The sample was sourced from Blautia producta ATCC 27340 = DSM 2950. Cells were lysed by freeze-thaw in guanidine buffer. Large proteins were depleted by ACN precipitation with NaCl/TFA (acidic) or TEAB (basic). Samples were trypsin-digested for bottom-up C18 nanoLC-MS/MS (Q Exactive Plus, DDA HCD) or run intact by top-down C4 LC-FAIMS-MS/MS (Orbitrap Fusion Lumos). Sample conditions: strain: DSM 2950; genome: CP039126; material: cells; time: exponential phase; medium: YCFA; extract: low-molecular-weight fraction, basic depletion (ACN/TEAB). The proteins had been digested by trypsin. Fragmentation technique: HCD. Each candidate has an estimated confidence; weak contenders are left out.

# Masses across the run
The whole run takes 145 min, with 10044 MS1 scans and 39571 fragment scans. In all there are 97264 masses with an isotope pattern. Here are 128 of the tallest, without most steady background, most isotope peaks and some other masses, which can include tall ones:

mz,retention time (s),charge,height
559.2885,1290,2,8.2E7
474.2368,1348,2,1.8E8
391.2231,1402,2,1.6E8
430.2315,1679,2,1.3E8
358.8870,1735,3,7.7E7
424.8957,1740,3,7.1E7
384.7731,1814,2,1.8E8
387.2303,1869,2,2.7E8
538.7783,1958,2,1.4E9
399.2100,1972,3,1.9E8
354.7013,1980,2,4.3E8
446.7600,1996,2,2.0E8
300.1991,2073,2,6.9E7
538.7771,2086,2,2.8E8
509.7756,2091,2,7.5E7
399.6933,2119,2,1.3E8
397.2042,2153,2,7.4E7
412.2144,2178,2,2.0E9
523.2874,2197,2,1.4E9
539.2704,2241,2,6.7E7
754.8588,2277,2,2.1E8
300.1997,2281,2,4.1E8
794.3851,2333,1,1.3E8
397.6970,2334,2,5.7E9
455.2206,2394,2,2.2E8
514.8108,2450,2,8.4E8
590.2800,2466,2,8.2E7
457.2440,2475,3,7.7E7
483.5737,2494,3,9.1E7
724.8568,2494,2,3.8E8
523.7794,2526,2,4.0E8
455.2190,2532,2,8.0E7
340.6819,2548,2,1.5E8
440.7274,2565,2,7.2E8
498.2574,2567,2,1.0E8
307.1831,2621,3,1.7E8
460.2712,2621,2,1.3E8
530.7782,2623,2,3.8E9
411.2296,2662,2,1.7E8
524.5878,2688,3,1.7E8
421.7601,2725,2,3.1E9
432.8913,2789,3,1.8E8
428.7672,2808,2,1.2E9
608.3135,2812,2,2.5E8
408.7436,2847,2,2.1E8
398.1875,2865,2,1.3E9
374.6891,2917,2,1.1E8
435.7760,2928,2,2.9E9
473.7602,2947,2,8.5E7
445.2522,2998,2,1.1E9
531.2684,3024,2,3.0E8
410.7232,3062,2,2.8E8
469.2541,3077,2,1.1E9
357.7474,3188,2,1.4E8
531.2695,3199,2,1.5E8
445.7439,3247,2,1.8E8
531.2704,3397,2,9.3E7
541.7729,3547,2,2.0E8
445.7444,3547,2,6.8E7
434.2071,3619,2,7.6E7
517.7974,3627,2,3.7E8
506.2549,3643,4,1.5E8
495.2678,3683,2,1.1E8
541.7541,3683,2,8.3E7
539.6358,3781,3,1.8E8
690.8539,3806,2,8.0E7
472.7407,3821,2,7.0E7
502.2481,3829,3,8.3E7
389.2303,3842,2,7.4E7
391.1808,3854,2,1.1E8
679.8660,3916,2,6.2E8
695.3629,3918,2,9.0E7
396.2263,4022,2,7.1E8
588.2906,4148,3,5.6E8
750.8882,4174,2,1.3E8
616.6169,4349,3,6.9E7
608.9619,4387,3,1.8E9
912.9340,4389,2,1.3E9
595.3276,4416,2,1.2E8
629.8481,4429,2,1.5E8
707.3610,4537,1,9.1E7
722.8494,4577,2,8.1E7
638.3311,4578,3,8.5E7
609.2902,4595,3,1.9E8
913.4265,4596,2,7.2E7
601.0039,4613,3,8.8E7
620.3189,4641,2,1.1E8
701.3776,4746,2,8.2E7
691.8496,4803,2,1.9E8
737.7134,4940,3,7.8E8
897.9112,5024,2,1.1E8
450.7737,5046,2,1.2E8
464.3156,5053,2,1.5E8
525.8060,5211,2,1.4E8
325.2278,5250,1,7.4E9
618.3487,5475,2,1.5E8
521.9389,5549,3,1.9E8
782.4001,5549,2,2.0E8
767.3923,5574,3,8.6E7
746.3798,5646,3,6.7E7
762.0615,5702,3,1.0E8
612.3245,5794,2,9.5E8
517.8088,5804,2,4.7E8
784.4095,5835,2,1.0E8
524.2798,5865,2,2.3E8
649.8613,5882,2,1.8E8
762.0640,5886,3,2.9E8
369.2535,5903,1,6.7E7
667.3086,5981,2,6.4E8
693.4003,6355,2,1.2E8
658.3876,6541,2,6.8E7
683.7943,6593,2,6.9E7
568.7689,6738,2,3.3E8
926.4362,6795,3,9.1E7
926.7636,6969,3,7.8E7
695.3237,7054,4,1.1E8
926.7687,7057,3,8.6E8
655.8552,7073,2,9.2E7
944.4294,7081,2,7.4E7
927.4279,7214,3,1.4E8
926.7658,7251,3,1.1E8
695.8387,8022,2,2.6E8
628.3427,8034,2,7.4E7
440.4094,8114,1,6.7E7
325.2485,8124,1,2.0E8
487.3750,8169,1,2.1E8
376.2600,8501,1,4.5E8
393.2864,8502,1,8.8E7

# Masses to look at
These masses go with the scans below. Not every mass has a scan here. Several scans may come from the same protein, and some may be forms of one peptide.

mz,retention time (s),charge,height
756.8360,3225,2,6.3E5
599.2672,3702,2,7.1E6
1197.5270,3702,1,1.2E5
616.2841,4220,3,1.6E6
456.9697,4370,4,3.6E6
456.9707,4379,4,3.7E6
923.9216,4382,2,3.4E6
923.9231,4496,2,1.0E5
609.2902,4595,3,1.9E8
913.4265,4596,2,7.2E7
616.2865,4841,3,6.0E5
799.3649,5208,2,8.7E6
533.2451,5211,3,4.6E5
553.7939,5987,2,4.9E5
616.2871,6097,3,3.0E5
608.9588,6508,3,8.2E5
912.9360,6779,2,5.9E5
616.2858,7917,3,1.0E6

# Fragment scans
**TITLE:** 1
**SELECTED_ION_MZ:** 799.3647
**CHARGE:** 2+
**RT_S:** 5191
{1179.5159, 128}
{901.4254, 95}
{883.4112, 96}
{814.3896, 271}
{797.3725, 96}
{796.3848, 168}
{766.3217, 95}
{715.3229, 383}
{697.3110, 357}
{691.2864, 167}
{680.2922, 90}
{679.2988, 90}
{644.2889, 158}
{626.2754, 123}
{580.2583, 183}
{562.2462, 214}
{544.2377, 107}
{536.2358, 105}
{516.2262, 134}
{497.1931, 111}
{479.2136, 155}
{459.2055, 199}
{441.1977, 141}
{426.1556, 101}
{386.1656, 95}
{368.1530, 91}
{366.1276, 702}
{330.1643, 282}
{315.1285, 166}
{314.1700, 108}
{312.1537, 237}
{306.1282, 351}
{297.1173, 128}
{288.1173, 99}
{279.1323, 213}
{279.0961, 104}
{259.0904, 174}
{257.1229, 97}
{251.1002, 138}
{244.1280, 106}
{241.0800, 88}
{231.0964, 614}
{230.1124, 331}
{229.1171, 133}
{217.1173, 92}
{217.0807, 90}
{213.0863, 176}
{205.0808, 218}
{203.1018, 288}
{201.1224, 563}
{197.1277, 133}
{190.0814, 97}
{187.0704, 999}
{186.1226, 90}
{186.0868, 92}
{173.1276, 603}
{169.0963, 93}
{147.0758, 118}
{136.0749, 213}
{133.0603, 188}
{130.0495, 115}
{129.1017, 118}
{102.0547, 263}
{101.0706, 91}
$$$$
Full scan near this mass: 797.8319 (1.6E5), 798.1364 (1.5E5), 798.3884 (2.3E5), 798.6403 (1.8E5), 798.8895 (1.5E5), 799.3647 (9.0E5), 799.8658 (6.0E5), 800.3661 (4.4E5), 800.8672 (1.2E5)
Candidates:
1. SLEEGQAVSYDLTEG (very high, 99%)
Peak assignments:
- y2, 205.0808
- y3, 306.1282
- y6, 697.3110
- y8, 883.4112
- b2, 201.1224
- b3, 330.1643
- b4, 459.2055
- b5, 516.2262
- b6, 644.2889
- b7, 715.3229
- b8, 814.3896
- b9, 901.4254
- b11, 1179.5159
- y2-H2O, 187.0704
- y3-H2O, 288.1173
- y6-H2O, 679.2988
- y7-H2O, 766.3217
- b3-H2O, 312.1537
- b4-H2O, 441.1977
- b6-H2O, 626.2754
- b8-H2O, 796.3848
- b8-NH3, 797.3725
- a2, 173.1276
- int. GQ, 186.0868
- int. TE-CO, 203.1018
- int. TE-H2O, 213.0863
- int. DL, 229.1171
- int. TE, 231.0964
- int. EE-H2O, 241.0800
- int. SY, 251.1002
- int. GQA, 257.1229
- int. EE, 259.0904
- int. YD, 279.0961
- int. EGQ-H2O, 297.1173
- int. EGQ, 315.1285
- int. SYD, 366.1276
- int. EGQA, 386.1656
- int. SYDL, 479.2136
- imm. Q, 101.0706
- imm. E, 102.0547
- imm. Y, 136.0749

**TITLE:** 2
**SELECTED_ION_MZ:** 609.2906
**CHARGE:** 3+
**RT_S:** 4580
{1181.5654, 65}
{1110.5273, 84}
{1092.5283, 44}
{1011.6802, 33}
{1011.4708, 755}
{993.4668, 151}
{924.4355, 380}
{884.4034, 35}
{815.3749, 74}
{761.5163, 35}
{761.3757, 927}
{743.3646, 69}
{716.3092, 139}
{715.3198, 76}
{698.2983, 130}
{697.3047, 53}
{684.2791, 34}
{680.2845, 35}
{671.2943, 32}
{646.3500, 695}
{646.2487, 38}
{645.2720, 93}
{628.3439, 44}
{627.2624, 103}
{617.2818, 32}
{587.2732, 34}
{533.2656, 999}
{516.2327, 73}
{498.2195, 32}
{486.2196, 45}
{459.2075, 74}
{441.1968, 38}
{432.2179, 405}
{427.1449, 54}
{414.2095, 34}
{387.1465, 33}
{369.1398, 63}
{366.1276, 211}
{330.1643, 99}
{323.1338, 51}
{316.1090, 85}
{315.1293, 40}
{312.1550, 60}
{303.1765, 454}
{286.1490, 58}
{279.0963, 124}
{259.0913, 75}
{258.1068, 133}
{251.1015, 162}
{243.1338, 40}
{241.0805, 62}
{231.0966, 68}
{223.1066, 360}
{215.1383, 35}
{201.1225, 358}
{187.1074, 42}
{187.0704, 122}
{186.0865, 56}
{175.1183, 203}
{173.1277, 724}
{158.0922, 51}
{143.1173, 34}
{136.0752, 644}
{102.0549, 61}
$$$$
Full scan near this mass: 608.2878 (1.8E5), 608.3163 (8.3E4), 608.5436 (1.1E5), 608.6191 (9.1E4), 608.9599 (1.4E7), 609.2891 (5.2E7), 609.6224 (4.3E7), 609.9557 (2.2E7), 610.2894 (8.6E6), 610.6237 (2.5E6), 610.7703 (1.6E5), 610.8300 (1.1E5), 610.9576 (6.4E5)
Against scan 1, the neutral mass is about 228.14 Da heavier. Shared peaks include scan 1's b2, b3, b4 and b5.
Candidates:
1. SLEEGQ[Deamidated]AVSYDLTEGAR (high, 85%)
2. other (very low, 15%)
Peak assignments:
- y1, 175.1183
- y3, 303.1765
- y4, 432.2179
- y5, 533.2656
- y6, 646.3500
- y7, 761.3757
- y8, 924.4355
- y9, 1011.4708
- y11, 1181.5654
- b2, 201.1225
- b3, 330.1643
- b4, 459.2075
- b5, 516.2327
- b6, 645.2720
- b7, 716.3092
- b8, 815.3749
- y1-NH3, 158.0922
- y3-NH3, 286.1490
- y4-H2O, 414.2095
- y6-H2O, 628.3439
- y7-H2O, 743.3646
- y9-H2O, 993.4668
- y10-H2O, 1092.5283
- b3-H2O, 312.1550
- b4-H2O, 441.1968
- b5-H2O, 498.2195
- b6-H2O, 627.2624
- b7-H2O, 698.2983
- b9-H2O, 884.4034
- a2, 173.1277
- int. EG, 187.0704
- int. VS, 187.1074
- int. LT, 215.1383
- int. SY-CO, 223.1066
- int. TE, 231.0966
- int. EE-H2O, 241.0805
- int. LE, 243.1338
- int. SY, 251.1015
- int. GQ[Deamidated]A, 258.1068
- int. EE, 259.0913
- int. YD, 279.0963
- int. SYD, 366.1276
- int. EGQ[Deamidated]A, 387.1465
- imm. E, 102.0549
- imm. Y, 136.0752

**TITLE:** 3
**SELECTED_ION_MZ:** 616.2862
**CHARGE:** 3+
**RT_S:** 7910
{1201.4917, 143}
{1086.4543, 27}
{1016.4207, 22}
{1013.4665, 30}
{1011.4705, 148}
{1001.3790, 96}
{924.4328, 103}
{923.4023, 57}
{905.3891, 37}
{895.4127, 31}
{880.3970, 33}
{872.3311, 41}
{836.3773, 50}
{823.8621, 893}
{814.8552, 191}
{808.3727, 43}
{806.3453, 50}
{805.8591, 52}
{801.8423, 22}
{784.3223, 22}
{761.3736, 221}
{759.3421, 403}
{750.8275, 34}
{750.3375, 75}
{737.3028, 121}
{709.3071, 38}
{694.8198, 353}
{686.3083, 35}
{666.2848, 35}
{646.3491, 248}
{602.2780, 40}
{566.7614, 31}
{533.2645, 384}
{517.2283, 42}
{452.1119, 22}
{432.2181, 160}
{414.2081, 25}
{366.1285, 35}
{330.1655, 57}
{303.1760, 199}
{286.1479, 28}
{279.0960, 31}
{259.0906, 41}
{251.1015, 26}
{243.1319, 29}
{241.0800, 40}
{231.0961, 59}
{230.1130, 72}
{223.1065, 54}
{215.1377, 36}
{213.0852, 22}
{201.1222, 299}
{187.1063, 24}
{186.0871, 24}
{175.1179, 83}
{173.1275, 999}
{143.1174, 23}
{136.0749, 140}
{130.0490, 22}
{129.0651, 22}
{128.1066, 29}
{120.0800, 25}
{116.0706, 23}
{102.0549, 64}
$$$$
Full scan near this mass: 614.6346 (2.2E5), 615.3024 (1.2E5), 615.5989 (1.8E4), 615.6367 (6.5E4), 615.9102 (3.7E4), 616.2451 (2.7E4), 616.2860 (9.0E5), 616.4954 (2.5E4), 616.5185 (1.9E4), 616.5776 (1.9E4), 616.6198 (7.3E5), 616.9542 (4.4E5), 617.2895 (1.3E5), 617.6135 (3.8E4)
Candidates: not identified

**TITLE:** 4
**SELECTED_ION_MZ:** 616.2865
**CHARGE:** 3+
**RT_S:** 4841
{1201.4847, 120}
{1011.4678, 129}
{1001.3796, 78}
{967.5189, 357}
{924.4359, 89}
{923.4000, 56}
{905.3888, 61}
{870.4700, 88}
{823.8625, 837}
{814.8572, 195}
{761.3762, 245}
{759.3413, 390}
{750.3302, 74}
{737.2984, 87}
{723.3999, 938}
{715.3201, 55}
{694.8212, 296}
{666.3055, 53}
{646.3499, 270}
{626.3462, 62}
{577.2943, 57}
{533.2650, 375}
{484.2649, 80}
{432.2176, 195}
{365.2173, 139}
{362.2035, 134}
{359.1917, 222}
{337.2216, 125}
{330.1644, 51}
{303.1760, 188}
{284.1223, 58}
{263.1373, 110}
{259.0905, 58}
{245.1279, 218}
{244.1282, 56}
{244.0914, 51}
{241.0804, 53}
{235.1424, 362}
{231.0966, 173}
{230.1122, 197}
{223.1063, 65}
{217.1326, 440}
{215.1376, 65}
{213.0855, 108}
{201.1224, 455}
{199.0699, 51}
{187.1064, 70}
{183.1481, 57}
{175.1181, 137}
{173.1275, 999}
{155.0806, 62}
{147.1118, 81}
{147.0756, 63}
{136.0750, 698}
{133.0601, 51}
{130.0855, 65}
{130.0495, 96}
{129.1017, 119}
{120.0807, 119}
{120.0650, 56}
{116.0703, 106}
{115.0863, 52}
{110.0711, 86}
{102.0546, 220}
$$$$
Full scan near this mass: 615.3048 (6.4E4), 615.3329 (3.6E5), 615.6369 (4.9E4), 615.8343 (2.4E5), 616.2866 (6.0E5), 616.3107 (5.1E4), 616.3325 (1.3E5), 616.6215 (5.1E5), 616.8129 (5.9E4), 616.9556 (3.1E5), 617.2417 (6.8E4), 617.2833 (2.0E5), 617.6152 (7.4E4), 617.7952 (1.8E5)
Candidates: none found

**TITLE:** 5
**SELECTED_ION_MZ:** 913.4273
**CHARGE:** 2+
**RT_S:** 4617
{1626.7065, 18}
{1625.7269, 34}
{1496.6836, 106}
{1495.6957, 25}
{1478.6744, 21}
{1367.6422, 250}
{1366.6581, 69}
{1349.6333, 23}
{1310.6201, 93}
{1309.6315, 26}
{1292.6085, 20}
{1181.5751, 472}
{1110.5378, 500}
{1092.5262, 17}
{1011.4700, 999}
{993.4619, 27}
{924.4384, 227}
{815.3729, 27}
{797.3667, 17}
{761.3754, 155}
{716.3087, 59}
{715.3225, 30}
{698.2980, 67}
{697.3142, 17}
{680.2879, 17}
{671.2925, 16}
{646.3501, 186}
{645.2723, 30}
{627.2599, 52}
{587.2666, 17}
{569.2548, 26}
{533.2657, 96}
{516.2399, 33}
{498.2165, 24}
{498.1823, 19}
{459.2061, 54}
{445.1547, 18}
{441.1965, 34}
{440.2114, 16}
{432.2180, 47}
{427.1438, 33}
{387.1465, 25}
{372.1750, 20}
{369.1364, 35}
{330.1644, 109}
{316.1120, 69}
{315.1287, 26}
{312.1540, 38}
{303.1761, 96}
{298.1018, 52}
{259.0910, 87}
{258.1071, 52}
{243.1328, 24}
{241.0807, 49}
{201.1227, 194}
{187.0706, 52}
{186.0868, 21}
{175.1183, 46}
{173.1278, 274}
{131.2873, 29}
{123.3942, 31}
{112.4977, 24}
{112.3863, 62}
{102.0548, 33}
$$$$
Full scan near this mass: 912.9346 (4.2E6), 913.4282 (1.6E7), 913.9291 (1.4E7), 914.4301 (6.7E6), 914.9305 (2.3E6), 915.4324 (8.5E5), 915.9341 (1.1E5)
Same neutral mass as scan 2, in a different charge state. Shared peaks include scan 2's y3, y4, y5, y6, y7, y8, y9 and y11.
Candidates:
1. SLEEGQ[Deamidated]AVSYDLTEGAR (very high, 99%)
Peak assignments:
- y1, 175.1183
- y3, 303.1761
- y4, 432.2180
- y5, 533.2657
- y6, 646.3501
- y7, 761.3754
- y8, 924.4384
- y9, 1011.4700
- y10, 1110.5378
- y11, 1181.5751
- y12, 1310.6201
- y13, 1367.6422
- y14, 1496.6836
- y15, 1625.7269
- b2, 201.1227
- b3, 330.1644
- b4, 459.2061
- b6, 645.2723
- b7, 716.3087
- b8, 815.3729
- y9-H2O, 993.4619
- y10-H2O, 1092.5262
- y12-H2O, 1292.6085
- y13-H2O, 1349.6333
- y14-H2O, 1478.6744
- b3-H2O, 312.1540
- b4-H2O, 441.1965
- b5-H2O, 498.2165
- b6-H2O, 627.2599
- b7-H2O, 698.2980
- b8-H2O, 797.3667
- a2, 173.1278
- int. EG, 187.0706
- int. EE-H2O, 241.0807
- int. LE, 243.1328
- int. GQ[Deamidated]A, 258.1071
- int. EE, 259.0910
- int. EEG-H2O, 298.1018
- int. EEG, 316.1120
- int. LEE, 372.1750
- int. EGQ[Deamidated]A, 387.1465
- int. EEGQ[Deamidated], 445.1547
- imm. E, 102.0548

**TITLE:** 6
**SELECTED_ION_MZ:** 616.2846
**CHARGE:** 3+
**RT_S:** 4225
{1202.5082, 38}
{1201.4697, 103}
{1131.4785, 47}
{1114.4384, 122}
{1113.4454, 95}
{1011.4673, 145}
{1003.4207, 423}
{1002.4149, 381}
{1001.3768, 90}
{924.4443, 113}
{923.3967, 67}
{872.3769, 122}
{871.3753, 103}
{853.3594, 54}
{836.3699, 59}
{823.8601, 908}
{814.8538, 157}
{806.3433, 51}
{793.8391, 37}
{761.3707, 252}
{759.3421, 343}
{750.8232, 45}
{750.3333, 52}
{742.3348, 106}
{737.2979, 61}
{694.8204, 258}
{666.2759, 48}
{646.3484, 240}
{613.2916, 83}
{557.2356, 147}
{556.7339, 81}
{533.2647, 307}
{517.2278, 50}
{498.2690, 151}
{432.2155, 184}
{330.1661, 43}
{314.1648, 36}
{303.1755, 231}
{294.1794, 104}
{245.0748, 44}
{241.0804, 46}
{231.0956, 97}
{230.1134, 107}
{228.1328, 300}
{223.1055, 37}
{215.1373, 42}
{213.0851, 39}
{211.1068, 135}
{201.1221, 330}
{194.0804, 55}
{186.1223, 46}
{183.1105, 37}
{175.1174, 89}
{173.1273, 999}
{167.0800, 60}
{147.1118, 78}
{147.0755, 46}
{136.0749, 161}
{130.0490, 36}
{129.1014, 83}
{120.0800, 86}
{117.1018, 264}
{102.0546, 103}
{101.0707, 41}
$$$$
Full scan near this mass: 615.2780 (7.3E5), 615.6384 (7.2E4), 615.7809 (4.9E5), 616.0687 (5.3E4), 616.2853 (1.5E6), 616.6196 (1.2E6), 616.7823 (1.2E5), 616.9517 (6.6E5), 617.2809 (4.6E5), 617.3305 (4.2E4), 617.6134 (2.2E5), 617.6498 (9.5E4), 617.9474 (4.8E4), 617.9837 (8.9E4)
Compared with scan 2, this peptide measures about 20.98 Da heavier. Recurring here: scan 2's y1, y3, y4, y5, y6, y7, y8 and y9. Shifted by that mass: that scan's b7 to 737.2979, b8 to 836.3699.
Candidates:
1. SLEEGQAVSYDLTEGAR + a sodium ion in place of a proton (+21.982 Da) (site open) (high, 90%)
Peak assignments:
- y1, 175.1174
- y3, 303.1755
- y4, 432.2155
- y5, 533.2647
- y6, 646.3484
- y7, 761.3707
- y8, 924.4443
- y9, 1011.4673
- y14++, 759.3421
- y15++, 823.8601
- b2, 201.1221
- b3, 330.1661
- b7, 737.2979
- b8, 836.3699
- b9, 923.3967
- y14-H2O++, 750.3333
- y14-NH3++, 750.8232
- y15-H2O++, 814.8538
- b2-H2O, 183.1105
- a2, 173.1273
- int. TE-H2O, 213.0851
- int. LT, 215.1373
- int. TE, 231.0956
- imm. Q, 101.0707
- imm. E, 102.0546
- imm. Y, 136.0749

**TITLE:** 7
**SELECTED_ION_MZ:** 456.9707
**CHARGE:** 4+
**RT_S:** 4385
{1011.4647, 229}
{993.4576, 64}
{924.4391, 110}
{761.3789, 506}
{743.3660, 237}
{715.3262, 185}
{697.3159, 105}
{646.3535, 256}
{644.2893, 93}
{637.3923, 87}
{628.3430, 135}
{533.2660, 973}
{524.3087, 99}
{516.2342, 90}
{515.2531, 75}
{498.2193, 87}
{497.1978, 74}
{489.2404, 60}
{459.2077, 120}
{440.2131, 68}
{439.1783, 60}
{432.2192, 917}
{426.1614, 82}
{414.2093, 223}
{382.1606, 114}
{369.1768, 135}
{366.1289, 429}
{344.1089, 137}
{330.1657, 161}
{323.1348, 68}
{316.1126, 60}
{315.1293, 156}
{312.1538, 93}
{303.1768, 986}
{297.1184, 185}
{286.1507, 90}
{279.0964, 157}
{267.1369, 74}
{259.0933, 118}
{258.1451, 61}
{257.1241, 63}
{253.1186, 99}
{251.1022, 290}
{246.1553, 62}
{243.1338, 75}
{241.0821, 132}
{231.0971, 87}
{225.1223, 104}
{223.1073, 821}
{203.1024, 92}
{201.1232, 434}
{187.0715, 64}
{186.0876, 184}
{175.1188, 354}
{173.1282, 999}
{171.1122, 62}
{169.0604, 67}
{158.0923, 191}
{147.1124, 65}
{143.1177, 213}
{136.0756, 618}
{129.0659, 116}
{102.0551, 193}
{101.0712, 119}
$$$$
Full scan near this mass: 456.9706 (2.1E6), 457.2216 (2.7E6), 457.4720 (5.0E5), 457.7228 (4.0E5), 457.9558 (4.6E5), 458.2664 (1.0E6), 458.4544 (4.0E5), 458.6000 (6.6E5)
Relative to scan 5, the neutral mass is about 0.99 Da lighter. Shared peaks include scan 5's y1, y3, y4, y5, y6, y7, y8 and y9. Shifted by that mass: that scan's b6 to 644.2893, b7 to 715.3262.
Candidates:
1. SLEEGQAVSYDLTEGAR (very high, 99%)
Peak assignments:
- y1, 175.1188
- y2, 246.1553
- y3, 303.1768
- y4, 432.2192
- y5, 533.2660
- y5++, 267.1369
- y6, 646.3535
- y7, 761.3789
- y8, 924.4391
- y9, 1011.4647
- b2, 201.1232
- b3, 330.1657
- b4, 459.2077
- b5, 516.2342
- b6, 644.2893
- b7, 715.3262
- y1-NH3, 158.0923
- y3-NH3, 286.1507
- y4-H2O, 414.2093
- y5-H2O, 515.2531
- y6-H2O, 628.3430
- y7-H2O, 743.3660
- y9-H2O, 993.4576
- b3-H2O, 312.1538
- b5-H2O, 498.2193
- b7-H2O, 697.3159
- a2, 173.1282
- int. GA, 129.0659
- int. AV-CO, 143.1177
- int. EG-H2O, 169.0604
- int. AV, 171.1122
- int. GQ, 186.0876
- int. EG, 187.0715
- int. TE-CO, 203.1024
- int. SY-CO, 223.1073
- int. LE-H2O, 225.1223
- int. TE, 231.0971
- int. EE-H2O, 241.0821
- int. LE, 243.1338
- int. SY, 251.1022
- int. GQA, 257.1241
- int. AVS, 258.1451
- int. EE, 259.0933
- int. YD, 279.0964
- int. EGQ-H2O, 297.1184
- int. EGQ, 315.1293
- int. EEG, 316.1126
- int. SYD, 366.1289
- imm. Q, 101.0712
- imm. E, 102.0551
- imm. Y, 136.0756

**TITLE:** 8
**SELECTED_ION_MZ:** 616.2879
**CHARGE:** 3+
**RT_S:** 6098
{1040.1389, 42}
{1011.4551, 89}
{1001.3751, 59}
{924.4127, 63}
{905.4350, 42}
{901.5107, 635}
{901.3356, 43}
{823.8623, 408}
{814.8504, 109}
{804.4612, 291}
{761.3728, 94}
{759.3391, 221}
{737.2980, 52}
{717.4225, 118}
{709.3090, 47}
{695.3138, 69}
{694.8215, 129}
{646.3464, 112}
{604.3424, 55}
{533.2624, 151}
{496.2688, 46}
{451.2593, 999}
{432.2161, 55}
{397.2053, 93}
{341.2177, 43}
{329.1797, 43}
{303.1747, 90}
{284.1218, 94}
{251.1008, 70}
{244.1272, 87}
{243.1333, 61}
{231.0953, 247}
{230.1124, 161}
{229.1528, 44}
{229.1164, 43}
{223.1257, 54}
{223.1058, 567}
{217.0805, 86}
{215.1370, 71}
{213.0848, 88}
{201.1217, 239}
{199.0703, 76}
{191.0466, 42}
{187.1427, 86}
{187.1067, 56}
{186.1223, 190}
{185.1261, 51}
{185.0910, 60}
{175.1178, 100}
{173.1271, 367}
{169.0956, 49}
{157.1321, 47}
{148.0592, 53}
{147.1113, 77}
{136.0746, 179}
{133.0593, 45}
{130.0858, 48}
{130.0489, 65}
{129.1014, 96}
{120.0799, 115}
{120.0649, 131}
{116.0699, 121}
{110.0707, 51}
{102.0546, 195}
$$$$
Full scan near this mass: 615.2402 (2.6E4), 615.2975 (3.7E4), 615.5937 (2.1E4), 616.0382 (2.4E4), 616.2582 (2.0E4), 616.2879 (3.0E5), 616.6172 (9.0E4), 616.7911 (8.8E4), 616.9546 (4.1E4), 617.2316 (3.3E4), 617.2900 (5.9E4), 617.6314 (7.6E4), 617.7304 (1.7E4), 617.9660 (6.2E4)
Candidates: unknown

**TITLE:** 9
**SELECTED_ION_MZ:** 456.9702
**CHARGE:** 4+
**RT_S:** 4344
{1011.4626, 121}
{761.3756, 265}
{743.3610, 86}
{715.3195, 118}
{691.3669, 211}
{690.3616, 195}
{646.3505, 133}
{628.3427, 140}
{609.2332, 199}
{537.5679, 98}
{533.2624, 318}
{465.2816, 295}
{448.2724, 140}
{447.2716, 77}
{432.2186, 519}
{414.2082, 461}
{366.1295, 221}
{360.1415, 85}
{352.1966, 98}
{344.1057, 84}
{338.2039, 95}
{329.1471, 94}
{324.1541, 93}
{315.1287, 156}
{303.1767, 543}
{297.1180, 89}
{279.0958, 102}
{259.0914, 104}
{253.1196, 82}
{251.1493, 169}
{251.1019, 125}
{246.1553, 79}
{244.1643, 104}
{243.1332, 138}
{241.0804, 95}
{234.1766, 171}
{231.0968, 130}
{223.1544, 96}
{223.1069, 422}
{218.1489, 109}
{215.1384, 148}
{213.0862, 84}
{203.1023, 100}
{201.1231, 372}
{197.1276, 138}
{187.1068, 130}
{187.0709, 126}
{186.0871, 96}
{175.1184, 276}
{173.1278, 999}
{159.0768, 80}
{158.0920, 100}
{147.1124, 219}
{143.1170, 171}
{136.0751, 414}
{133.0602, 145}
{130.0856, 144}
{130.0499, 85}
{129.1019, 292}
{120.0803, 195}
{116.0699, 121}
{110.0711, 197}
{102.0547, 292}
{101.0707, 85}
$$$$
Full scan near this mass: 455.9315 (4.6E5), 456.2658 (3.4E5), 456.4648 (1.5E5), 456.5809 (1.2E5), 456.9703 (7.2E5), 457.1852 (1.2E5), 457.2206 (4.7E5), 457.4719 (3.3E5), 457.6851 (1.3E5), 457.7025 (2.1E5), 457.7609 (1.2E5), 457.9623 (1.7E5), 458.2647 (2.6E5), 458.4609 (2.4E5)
The same precursor as scan 7. The peaks in common include that scan's y1, y2, y3, y4, y5, y6, y7 and y9.
Candidates:
1. SLEEGQAVSYDLTEGAR (very high, 99%)
Peak assignments:
- y1, 175.1184
- y2, 246.1553
- y3, 303.1767
- y4, 432.2186
- y5, 533.2624
- y6, 646.3505
- y7, 761.3756
- y9, 1011.4626
- b2, 201.1231
- b7, 715.3195
- y1-NH3, 158.0920
- y4-H2O, 414.2082
- y6-H2O, 628.3427
- y7-H2O, 743.3610
- a2, 173.1278
- int. EG-CO, 159.0768
- int. GQ, 186.0871
- int. EG, 187.0709
- int. VS, 187.1068
- int. LT-H2O, 197.1276
- int. TE-CO, 203.1023
- int. TE-H2O, 213.0862
- int. LT, 215.1384
- int. SY-CO, 223.1069
- int. TE, 231.0968
- int. EE-H2O, 241.0804
- int. LE, 243.1332
- int. SY, 251.1019
- int. EE, 259.0914
- int. YD, 279.0958
- int. EGQ-H2O, 297.1180
- int. EGQ, 315.1287
- int. SYD, 366.1295
- imm. Q, 101.0707
- imm. E, 102.0547
- imm. Y, 136.0751

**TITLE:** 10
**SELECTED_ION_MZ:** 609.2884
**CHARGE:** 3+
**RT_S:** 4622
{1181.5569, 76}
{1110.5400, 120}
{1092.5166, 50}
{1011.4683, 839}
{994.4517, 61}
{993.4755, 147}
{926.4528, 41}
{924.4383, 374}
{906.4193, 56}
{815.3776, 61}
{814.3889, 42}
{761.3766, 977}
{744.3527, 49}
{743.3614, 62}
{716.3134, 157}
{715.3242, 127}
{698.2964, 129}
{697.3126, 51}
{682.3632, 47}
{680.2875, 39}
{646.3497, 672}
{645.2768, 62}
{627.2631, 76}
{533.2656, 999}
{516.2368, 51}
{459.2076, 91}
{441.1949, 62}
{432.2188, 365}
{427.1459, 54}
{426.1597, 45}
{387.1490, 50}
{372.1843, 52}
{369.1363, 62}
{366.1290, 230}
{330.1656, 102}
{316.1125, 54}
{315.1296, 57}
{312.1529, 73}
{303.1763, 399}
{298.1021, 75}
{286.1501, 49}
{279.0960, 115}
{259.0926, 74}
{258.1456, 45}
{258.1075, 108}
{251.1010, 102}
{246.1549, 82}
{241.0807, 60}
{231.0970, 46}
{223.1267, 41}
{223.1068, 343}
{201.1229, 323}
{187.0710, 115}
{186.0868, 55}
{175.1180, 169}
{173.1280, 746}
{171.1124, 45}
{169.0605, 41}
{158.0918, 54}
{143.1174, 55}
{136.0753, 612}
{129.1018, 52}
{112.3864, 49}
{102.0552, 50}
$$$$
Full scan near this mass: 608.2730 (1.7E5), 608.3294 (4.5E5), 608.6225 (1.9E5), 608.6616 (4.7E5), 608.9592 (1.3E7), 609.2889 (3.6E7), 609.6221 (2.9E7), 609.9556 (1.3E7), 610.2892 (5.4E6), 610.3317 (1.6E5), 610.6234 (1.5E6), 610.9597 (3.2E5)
Candidates:
1. SLEEGQAVSYDLTEGAR isolated at M+1 (moderate, 65%)
2. SLEEGQ[Deamidated]AVSYDLTEGAR (very low, 25%)
A deamidated peptide is hard to tell from a heavier isotope of the unmodified one.
Peak assignments under the best match:
- y1, 175.1180
- y2, 246.1549
- y3, 303.1763
- y4, 432.2188
- y5, 533.2656
- y6, 646.3497
- y7, 761.3766
- y8, 924.4383
- y9, 1011.4683
- y10, 1110.5400
- b2, 201.1229
- b3, 330.1656
- b4, 459.2076
- b7, 715.3242
- b8, 814.3889
- y1-NH3, 158.0918
- y3-NH3, 286.1501
- y7-H2O, 743.3614
- y7-NH3, 744.3527
- y7-H2O++, 372.1843
- y9-NH3, 994.4517
- b3-H2O, 312.1529
- b4-H2O, 441.1949
- b6-NH3, 627.2631
- b7-H2O, 697.3126
- b7-NH3, 698.2964
- a2, 173.1280
- int. AV-CO, 143.1174
- int. EG-H2O, 169.0605
- int. AV, 171.1124
- int. GQ, 186.0868
- int. EG, 187.0710
- int. SY-CO, 223.1068
- int. TE, 231.0970
- int. EE-H2O, 241.0807
- int. SY, 251.1010
- int. EGA, 258.1075
- int. AVS, 258.1456
- int. EE, 259.0926
- int. YD, 279.0960
- int. EEG-H2O, 298.1021
- int. EGQ, 315.1296
- int. EEG, 316.1125
- int. SYD, 366.1290
- imm. E, 102.0552
- imm. Y, 136.0753

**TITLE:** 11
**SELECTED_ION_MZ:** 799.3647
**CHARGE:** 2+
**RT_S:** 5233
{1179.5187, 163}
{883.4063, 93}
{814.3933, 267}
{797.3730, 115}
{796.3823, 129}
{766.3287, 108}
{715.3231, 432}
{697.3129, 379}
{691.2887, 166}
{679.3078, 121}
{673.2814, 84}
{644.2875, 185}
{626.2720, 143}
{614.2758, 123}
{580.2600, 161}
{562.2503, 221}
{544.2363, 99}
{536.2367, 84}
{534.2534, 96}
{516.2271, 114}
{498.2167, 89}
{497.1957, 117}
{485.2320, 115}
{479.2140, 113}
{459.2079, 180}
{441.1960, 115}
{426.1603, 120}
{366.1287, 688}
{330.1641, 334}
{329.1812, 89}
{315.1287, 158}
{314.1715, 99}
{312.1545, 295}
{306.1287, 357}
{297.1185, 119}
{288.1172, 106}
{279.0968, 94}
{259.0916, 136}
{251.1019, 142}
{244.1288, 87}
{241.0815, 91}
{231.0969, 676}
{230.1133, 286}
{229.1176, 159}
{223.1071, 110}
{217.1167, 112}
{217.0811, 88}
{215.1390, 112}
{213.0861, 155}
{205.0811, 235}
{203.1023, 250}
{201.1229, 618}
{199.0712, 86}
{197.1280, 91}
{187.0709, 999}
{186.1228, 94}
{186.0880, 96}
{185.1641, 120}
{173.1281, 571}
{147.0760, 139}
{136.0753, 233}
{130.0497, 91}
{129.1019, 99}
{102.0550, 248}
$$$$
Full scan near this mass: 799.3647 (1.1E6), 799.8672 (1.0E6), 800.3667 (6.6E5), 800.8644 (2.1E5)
The same precursor as scan 1. Recurring here: that scan's b5, b6, b7, b8, b11, y2, y3 and y8.
Candidates:
1. SLEEGQAVSYDLTEG (very high, 99%)
Peak assignments:
- y2, 205.0811
- y3, 306.1287
- y8, 883.4063
- b2, 201.1229
- b3, 330.1641
- b4, 459.2079
- b5, 516.2271
- b6, 644.2875
- b7, 715.3231
- b8, 814.3933
- b11, 1179.5187
- y2-H2O, 187.0709
- y3-H2O, 288.1172
- y7-H2O, 766.3287
- b3-H2O, 312.1545
- b4-H2O, 441.1960
- b5-H2O, 498.2167
- b6-H2O, 626.2720
- b8-H2O, 796.3823
- b8-NH3, 797.3730
- a2, 173.1281
- int. GQ, 186.0880
- int. LT-H2O, 197.1280
- int. TE-CO, 203.1023
- int. TE-H2O, 213.0861
- int. LT, 215.1390
- int. SY-CO, 223.1071
- int. DL, 229.1176
- int. TE, 231.0969
- int. EE-H2O, 241.0815
- int. SY, 251.1019
- int. EE, 259.0916
- int. YD, 279.0968
- int. EGQ-H2O, 297.1185
- int. EGQ, 315.1287
- int. SYD, 366.1287
- int. SYDL, 479.2140
- imm. E, 102.0550
- imm. Y, 136.0753

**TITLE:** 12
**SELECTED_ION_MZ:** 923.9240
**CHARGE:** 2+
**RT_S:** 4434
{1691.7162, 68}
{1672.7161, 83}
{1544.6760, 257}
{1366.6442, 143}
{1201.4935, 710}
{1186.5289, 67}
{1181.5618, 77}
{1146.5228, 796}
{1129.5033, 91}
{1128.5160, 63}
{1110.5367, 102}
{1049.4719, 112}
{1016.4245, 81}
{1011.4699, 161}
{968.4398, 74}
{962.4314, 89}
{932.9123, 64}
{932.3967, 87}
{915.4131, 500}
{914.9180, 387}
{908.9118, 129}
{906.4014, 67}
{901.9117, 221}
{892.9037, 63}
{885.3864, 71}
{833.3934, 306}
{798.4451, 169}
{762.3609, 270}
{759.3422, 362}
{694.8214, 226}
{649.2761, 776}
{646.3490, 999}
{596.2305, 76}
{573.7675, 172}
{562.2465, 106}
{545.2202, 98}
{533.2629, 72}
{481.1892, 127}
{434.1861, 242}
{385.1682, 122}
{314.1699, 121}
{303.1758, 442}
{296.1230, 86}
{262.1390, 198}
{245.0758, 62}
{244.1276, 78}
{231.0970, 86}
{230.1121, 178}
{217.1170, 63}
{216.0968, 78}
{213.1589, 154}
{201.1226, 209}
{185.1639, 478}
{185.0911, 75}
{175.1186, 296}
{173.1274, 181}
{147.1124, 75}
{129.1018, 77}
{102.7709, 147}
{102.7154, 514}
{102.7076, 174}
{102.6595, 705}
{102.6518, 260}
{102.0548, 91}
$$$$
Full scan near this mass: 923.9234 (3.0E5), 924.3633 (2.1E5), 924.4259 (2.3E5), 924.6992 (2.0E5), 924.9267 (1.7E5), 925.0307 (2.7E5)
Same neutral mass as scan 6, at another charge, but 3 min later. The peaks in common include that scan's b2, y1, y3, y5, y6, y9 and y14++.
Candidates:
1. SLEEGQAVSYDLTEGAR, carrying a sodium ion in place of a proton (+21.982 Da) at an undetermined site (high, 90%)
Peak assignments:
- y1, 175.1186
- y3, 303.1758
- y5, 533.2629
- y6, 646.3490
- y9, 1011.4699
- y10, 1110.5367
- y13, 1366.6442
- y14++, 759.3422
- b2, 201.1226
- b4, 481.1892
- b11, 1201.4935
- b14, 1544.6760
- b16, 1672.7161
- a2, 173.1274
- p-H2O++, 914.9180
- p-NH3++, 915.4131
- imm. E, 102.0548

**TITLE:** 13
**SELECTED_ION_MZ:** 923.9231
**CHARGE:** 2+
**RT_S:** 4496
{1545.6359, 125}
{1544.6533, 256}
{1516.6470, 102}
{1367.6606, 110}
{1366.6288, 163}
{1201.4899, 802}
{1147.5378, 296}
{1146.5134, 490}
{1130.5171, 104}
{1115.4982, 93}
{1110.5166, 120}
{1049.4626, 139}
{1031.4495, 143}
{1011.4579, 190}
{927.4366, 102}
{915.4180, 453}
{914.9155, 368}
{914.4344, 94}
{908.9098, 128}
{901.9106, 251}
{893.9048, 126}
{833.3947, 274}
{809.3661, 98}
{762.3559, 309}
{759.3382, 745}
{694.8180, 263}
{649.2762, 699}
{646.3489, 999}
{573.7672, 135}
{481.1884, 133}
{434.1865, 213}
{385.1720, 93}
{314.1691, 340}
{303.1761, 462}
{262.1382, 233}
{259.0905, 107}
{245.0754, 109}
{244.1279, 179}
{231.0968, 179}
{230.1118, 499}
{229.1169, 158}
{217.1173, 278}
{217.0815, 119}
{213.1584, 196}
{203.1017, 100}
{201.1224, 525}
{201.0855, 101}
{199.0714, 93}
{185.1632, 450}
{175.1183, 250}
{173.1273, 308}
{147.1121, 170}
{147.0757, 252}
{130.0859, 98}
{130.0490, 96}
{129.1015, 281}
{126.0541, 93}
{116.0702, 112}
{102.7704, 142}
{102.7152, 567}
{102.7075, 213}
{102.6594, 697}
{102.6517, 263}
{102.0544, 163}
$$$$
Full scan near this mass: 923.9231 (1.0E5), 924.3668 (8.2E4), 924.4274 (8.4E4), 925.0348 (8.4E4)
Candidates: no reliable match

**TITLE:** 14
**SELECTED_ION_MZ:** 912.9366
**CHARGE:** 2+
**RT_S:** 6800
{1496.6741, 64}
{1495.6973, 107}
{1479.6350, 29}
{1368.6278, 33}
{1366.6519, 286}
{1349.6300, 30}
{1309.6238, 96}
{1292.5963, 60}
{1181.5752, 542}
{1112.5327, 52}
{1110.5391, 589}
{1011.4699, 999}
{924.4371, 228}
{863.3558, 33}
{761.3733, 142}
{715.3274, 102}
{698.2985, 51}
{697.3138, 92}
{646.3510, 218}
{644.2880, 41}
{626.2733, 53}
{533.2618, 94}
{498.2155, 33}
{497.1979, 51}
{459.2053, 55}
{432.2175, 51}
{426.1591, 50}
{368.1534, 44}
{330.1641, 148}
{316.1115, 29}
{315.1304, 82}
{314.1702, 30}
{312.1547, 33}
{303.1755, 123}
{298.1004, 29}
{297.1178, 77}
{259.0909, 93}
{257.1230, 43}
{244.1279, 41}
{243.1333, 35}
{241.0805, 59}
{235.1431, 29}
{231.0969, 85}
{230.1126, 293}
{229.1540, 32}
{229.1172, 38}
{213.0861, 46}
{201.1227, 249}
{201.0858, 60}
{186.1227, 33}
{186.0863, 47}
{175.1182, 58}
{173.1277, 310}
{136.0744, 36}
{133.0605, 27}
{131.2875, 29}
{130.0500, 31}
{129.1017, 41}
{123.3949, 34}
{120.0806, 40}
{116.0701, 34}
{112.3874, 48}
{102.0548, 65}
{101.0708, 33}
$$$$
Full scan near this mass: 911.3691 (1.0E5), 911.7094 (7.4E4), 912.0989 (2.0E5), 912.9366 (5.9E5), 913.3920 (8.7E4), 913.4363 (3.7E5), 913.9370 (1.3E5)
The same neutral mass as scan 7, at another charge, but 40 min later. The peaks in common include that scan's y1, y3, y4, y5, y6, y7, y8 and y9.
Candidates:
1. SLEEGQAVSYDLTEGAR (very high, 99%)
Peak assignments:
- y1, 175.1182
- y3, 303.1755
- y4, 432.2175
- y5, 533.2618
- y6, 646.3510
- y7, 761.3733
- y8, 924.4371
- y9, 1011.4699
- y10, 1110.5391
- y11, 1181.5752
- y12, 1309.6238
- y13, 1366.6519
- y14, 1495.6973
- b2, 201.1227
- b3, 330.1641
- b4, 459.2053
- b6, 644.2880
- b7, 715.3274
- b12, 1292.5963
- y13-NH3, 1349.6300
- b3-H2O, 312.1547
- b5-H2O, 498.2155
- b6-H2O, 626.2733
- b7-H2O, 697.3138
- b7-NH3, 698.2985
- a2, 173.1277
- int. GQ, 186.0863
- int. TE-H2O, 213.0861
- int. DL, 229.1172
- int. TE, 231.0969
- int. EE-H2O, 241.0805
- int. LE, 243.1333
- int. GQA, 257.1230
- int. EE, 259.0909
- int. EGQ-H2O, 297.1178
- int. EEG-H2O, 298.1004
- int. EGQ, 315.1304
- int. EEG, 316.1115
- imm. Q, 101.0708
- imm. E, 102.0548
- imm. Y, 136.0744

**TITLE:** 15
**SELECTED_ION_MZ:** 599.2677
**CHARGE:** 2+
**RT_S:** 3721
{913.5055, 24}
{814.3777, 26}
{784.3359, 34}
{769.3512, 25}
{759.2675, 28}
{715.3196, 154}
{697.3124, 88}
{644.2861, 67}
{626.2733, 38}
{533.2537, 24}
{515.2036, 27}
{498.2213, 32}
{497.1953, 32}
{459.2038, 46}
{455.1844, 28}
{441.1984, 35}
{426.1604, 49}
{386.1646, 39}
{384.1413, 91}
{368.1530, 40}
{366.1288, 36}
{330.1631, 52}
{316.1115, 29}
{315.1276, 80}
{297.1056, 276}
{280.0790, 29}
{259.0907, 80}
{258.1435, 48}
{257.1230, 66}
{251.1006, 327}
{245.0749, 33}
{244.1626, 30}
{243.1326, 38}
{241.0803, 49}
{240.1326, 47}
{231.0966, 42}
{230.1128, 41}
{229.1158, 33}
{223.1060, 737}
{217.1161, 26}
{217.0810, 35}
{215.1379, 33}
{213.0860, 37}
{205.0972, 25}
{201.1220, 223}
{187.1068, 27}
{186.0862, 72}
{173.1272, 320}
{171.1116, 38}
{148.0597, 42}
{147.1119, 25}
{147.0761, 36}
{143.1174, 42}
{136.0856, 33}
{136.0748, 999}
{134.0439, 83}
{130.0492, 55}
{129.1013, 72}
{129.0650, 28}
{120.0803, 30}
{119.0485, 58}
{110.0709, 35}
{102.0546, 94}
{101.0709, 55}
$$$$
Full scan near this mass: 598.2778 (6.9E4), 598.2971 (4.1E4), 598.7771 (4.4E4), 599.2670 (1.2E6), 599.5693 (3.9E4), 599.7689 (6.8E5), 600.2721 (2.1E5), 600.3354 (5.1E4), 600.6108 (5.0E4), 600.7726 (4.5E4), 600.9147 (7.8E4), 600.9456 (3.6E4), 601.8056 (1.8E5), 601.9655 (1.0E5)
Relative to scan 1, the neutral mass is about 400.19 Da lighter. Shared peaks include that scan's b2, b3, b4, b6 and b7.
Candidates:
1. SLEEGQAVSYD (very high, 99%)
Peak assignments:
- y1, 134.0439
- y2, 297.1056
- y3, 384.1413
- b2, 201.1220
- b3, 330.1631
- b4, 459.2038
- b6, 644.2861
- b7, 715.3196
- y3-H2O, 366.1288
- b4-H2O, 441.1984
- b6-H2O, 626.2733
- b7-H2O, 697.3124
- a2, 173.1272
- int. AV-CO, 143.1174
- int. AV, 171.1116
- int. GQ, 186.0862
- int. VS, 187.1068
- int. LE-CO, 215.1379
- int. SY-CO, 223.1060
- int. EE-CO, 231.0966
- int. AVS-H2O, 240.1326
- int. EE-H2O, 241.0803
- int. LE, 243.1326
- int. SY, 251.1006
- int. GQA, 257.1230
- int. AVS, 258.1435
- int. EE, 259.0907
- int. EGQ, 315.1276
- int. EEG, 316.1115
- int. EGQA, 386.1646
- imm. Q, 101.0709
- imm. E, 102.0546
- imm. Y, 136.0748

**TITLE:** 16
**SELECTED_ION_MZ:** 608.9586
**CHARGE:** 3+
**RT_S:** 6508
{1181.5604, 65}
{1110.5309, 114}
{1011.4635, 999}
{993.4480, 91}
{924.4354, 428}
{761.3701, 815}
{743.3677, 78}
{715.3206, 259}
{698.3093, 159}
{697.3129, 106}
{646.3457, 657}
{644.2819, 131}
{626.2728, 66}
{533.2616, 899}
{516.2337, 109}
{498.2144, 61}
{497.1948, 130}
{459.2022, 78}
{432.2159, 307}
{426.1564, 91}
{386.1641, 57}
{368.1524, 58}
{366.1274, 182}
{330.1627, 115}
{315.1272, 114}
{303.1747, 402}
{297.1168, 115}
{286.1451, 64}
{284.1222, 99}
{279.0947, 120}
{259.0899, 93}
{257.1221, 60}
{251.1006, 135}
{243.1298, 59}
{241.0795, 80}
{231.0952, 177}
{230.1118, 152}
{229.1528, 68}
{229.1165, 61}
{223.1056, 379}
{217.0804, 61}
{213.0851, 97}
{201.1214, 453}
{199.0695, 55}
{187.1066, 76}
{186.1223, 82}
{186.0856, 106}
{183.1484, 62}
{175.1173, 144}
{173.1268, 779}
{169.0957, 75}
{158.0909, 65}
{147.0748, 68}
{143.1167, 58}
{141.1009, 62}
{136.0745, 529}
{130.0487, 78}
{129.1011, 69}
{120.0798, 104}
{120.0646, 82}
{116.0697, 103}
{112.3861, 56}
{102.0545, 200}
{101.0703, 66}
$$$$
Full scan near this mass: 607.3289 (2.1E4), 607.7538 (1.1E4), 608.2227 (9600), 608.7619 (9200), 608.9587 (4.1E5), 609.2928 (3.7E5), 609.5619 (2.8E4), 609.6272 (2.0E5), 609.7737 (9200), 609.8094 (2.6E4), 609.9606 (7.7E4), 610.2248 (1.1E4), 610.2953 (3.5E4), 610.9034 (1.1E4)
The same neutral mass as scan 7, in a different charge state, but 35 min later. Shared peaks include scan 7's y1, y3, y4, y5, y6, y7, y8 and y9.
Candidates:
1. SLEEGQAVSYDLTEGAR (very high, 99%)
Peak assignments:
- y1, 175.1173
- y3, 303.1747
- y4, 432.2159
- y5, 533.2616
- y6, 646.3457
- y7, 761.3701
- y8, 924.4354
- y9, 1011.4635
- y10, 1110.5309
- y11, 1181.5604
- b2, 201.1214
- b3, 330.1627
- b4, 459.2022
- b6, 644.2819
- b7, 715.3206
- y1-NH3, 158.0909
- y3-NH3, 286.1451
- y7-H2O, 743.3677
- y9-H2O, 993.4480
- b5-H2O, 498.2144
- b6-H2O, 626.2728
- b7-H2O, 697.3129
- a2, 173.1268
- int. VS-H2O, 169.0957
- int. GQ, 186.0856
- int. VS, 187.1066
- int. TE-H2O, 213.0851
- int. SY-CO, 223.1056
- int. DL, 229.1165
- int. TE, 231.0952
- int. EE-H2O, 241.0795
- int. LE, 243.1298
- int. SY, 251.1006
- int. GQA, 257.1221
- int. EE, 259.0899
- int. YD, 279.0947
- int. EGQ-H2O, 297.1168
- int. EGQ, 315.1272
- int. SYD, 366.1274
- int. EGQA, 386.1641
- imm. Q, 101.0703
- imm. E, 102.0545
- imm. Y, 136.0745

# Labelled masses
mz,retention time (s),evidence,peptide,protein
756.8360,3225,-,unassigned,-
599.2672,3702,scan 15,SLEEGQAVSYD,Cold-shock protein (A0ABX6J5K1)
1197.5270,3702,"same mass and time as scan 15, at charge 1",SLEEGQAVSYD,Cold-shock protein (A0ABX6J5K1)
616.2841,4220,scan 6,SLEEGQAVSYDLTEGAR + a sodium ion in place of a proton (+21.982 Da) (site open),Cold-shock protein (A0ABX6J5K1)
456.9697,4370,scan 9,SLEEGQAVSYDLTEGAR,Cold-shock protein (A0ABX6J5K1)
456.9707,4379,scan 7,SLEEGQAVSYDLTEGAR,Cold-shock protein (A0ABX6J5K1)
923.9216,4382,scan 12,SLEEGQAVSYDLTEGAR with a sodium ion in place of a proton (+21.982 Da); the site is not settled,Cold-shock protein (A0ABX6J5K1)
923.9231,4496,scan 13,unassigned,-
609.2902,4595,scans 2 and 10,SLEEGQ[Deamidated]AVSYDLTEGAR,Cold-shock protein (A0ABX6J5K1)
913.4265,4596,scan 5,SLEEGQ[Deamidated]AVSYDLTEGAR,Cold-shock protein (A0ABX6J5K1)
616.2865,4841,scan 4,unassigned,-
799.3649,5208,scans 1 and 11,SLEEGQAVSYDLTEG,Cold-shock protein (A0ABX6J5K1)
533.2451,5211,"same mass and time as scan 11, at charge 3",SLEEGQAVSYDLTEG,Cold-shock protein (A0ABX6J5K1)
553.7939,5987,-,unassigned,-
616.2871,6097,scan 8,unassigned,-
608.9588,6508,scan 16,SLEEGQAVSYDLTEGAR,Cold-shock protein (A0ABX6J5K1)
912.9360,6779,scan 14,SLEEGQAVSYDLTEGAR,Cold-shock protein (A0ABX6J5K1)
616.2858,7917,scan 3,unassigned,-

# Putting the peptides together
- Scans 1, 2, 5, 6, 7, 9, 10, 11, 12, 14, 15 and 16: 3 peptides of Cold-shock protein (GXM18_07700, A0ABX6J5K1). These scans cover residues 40-56 of its 66 residues.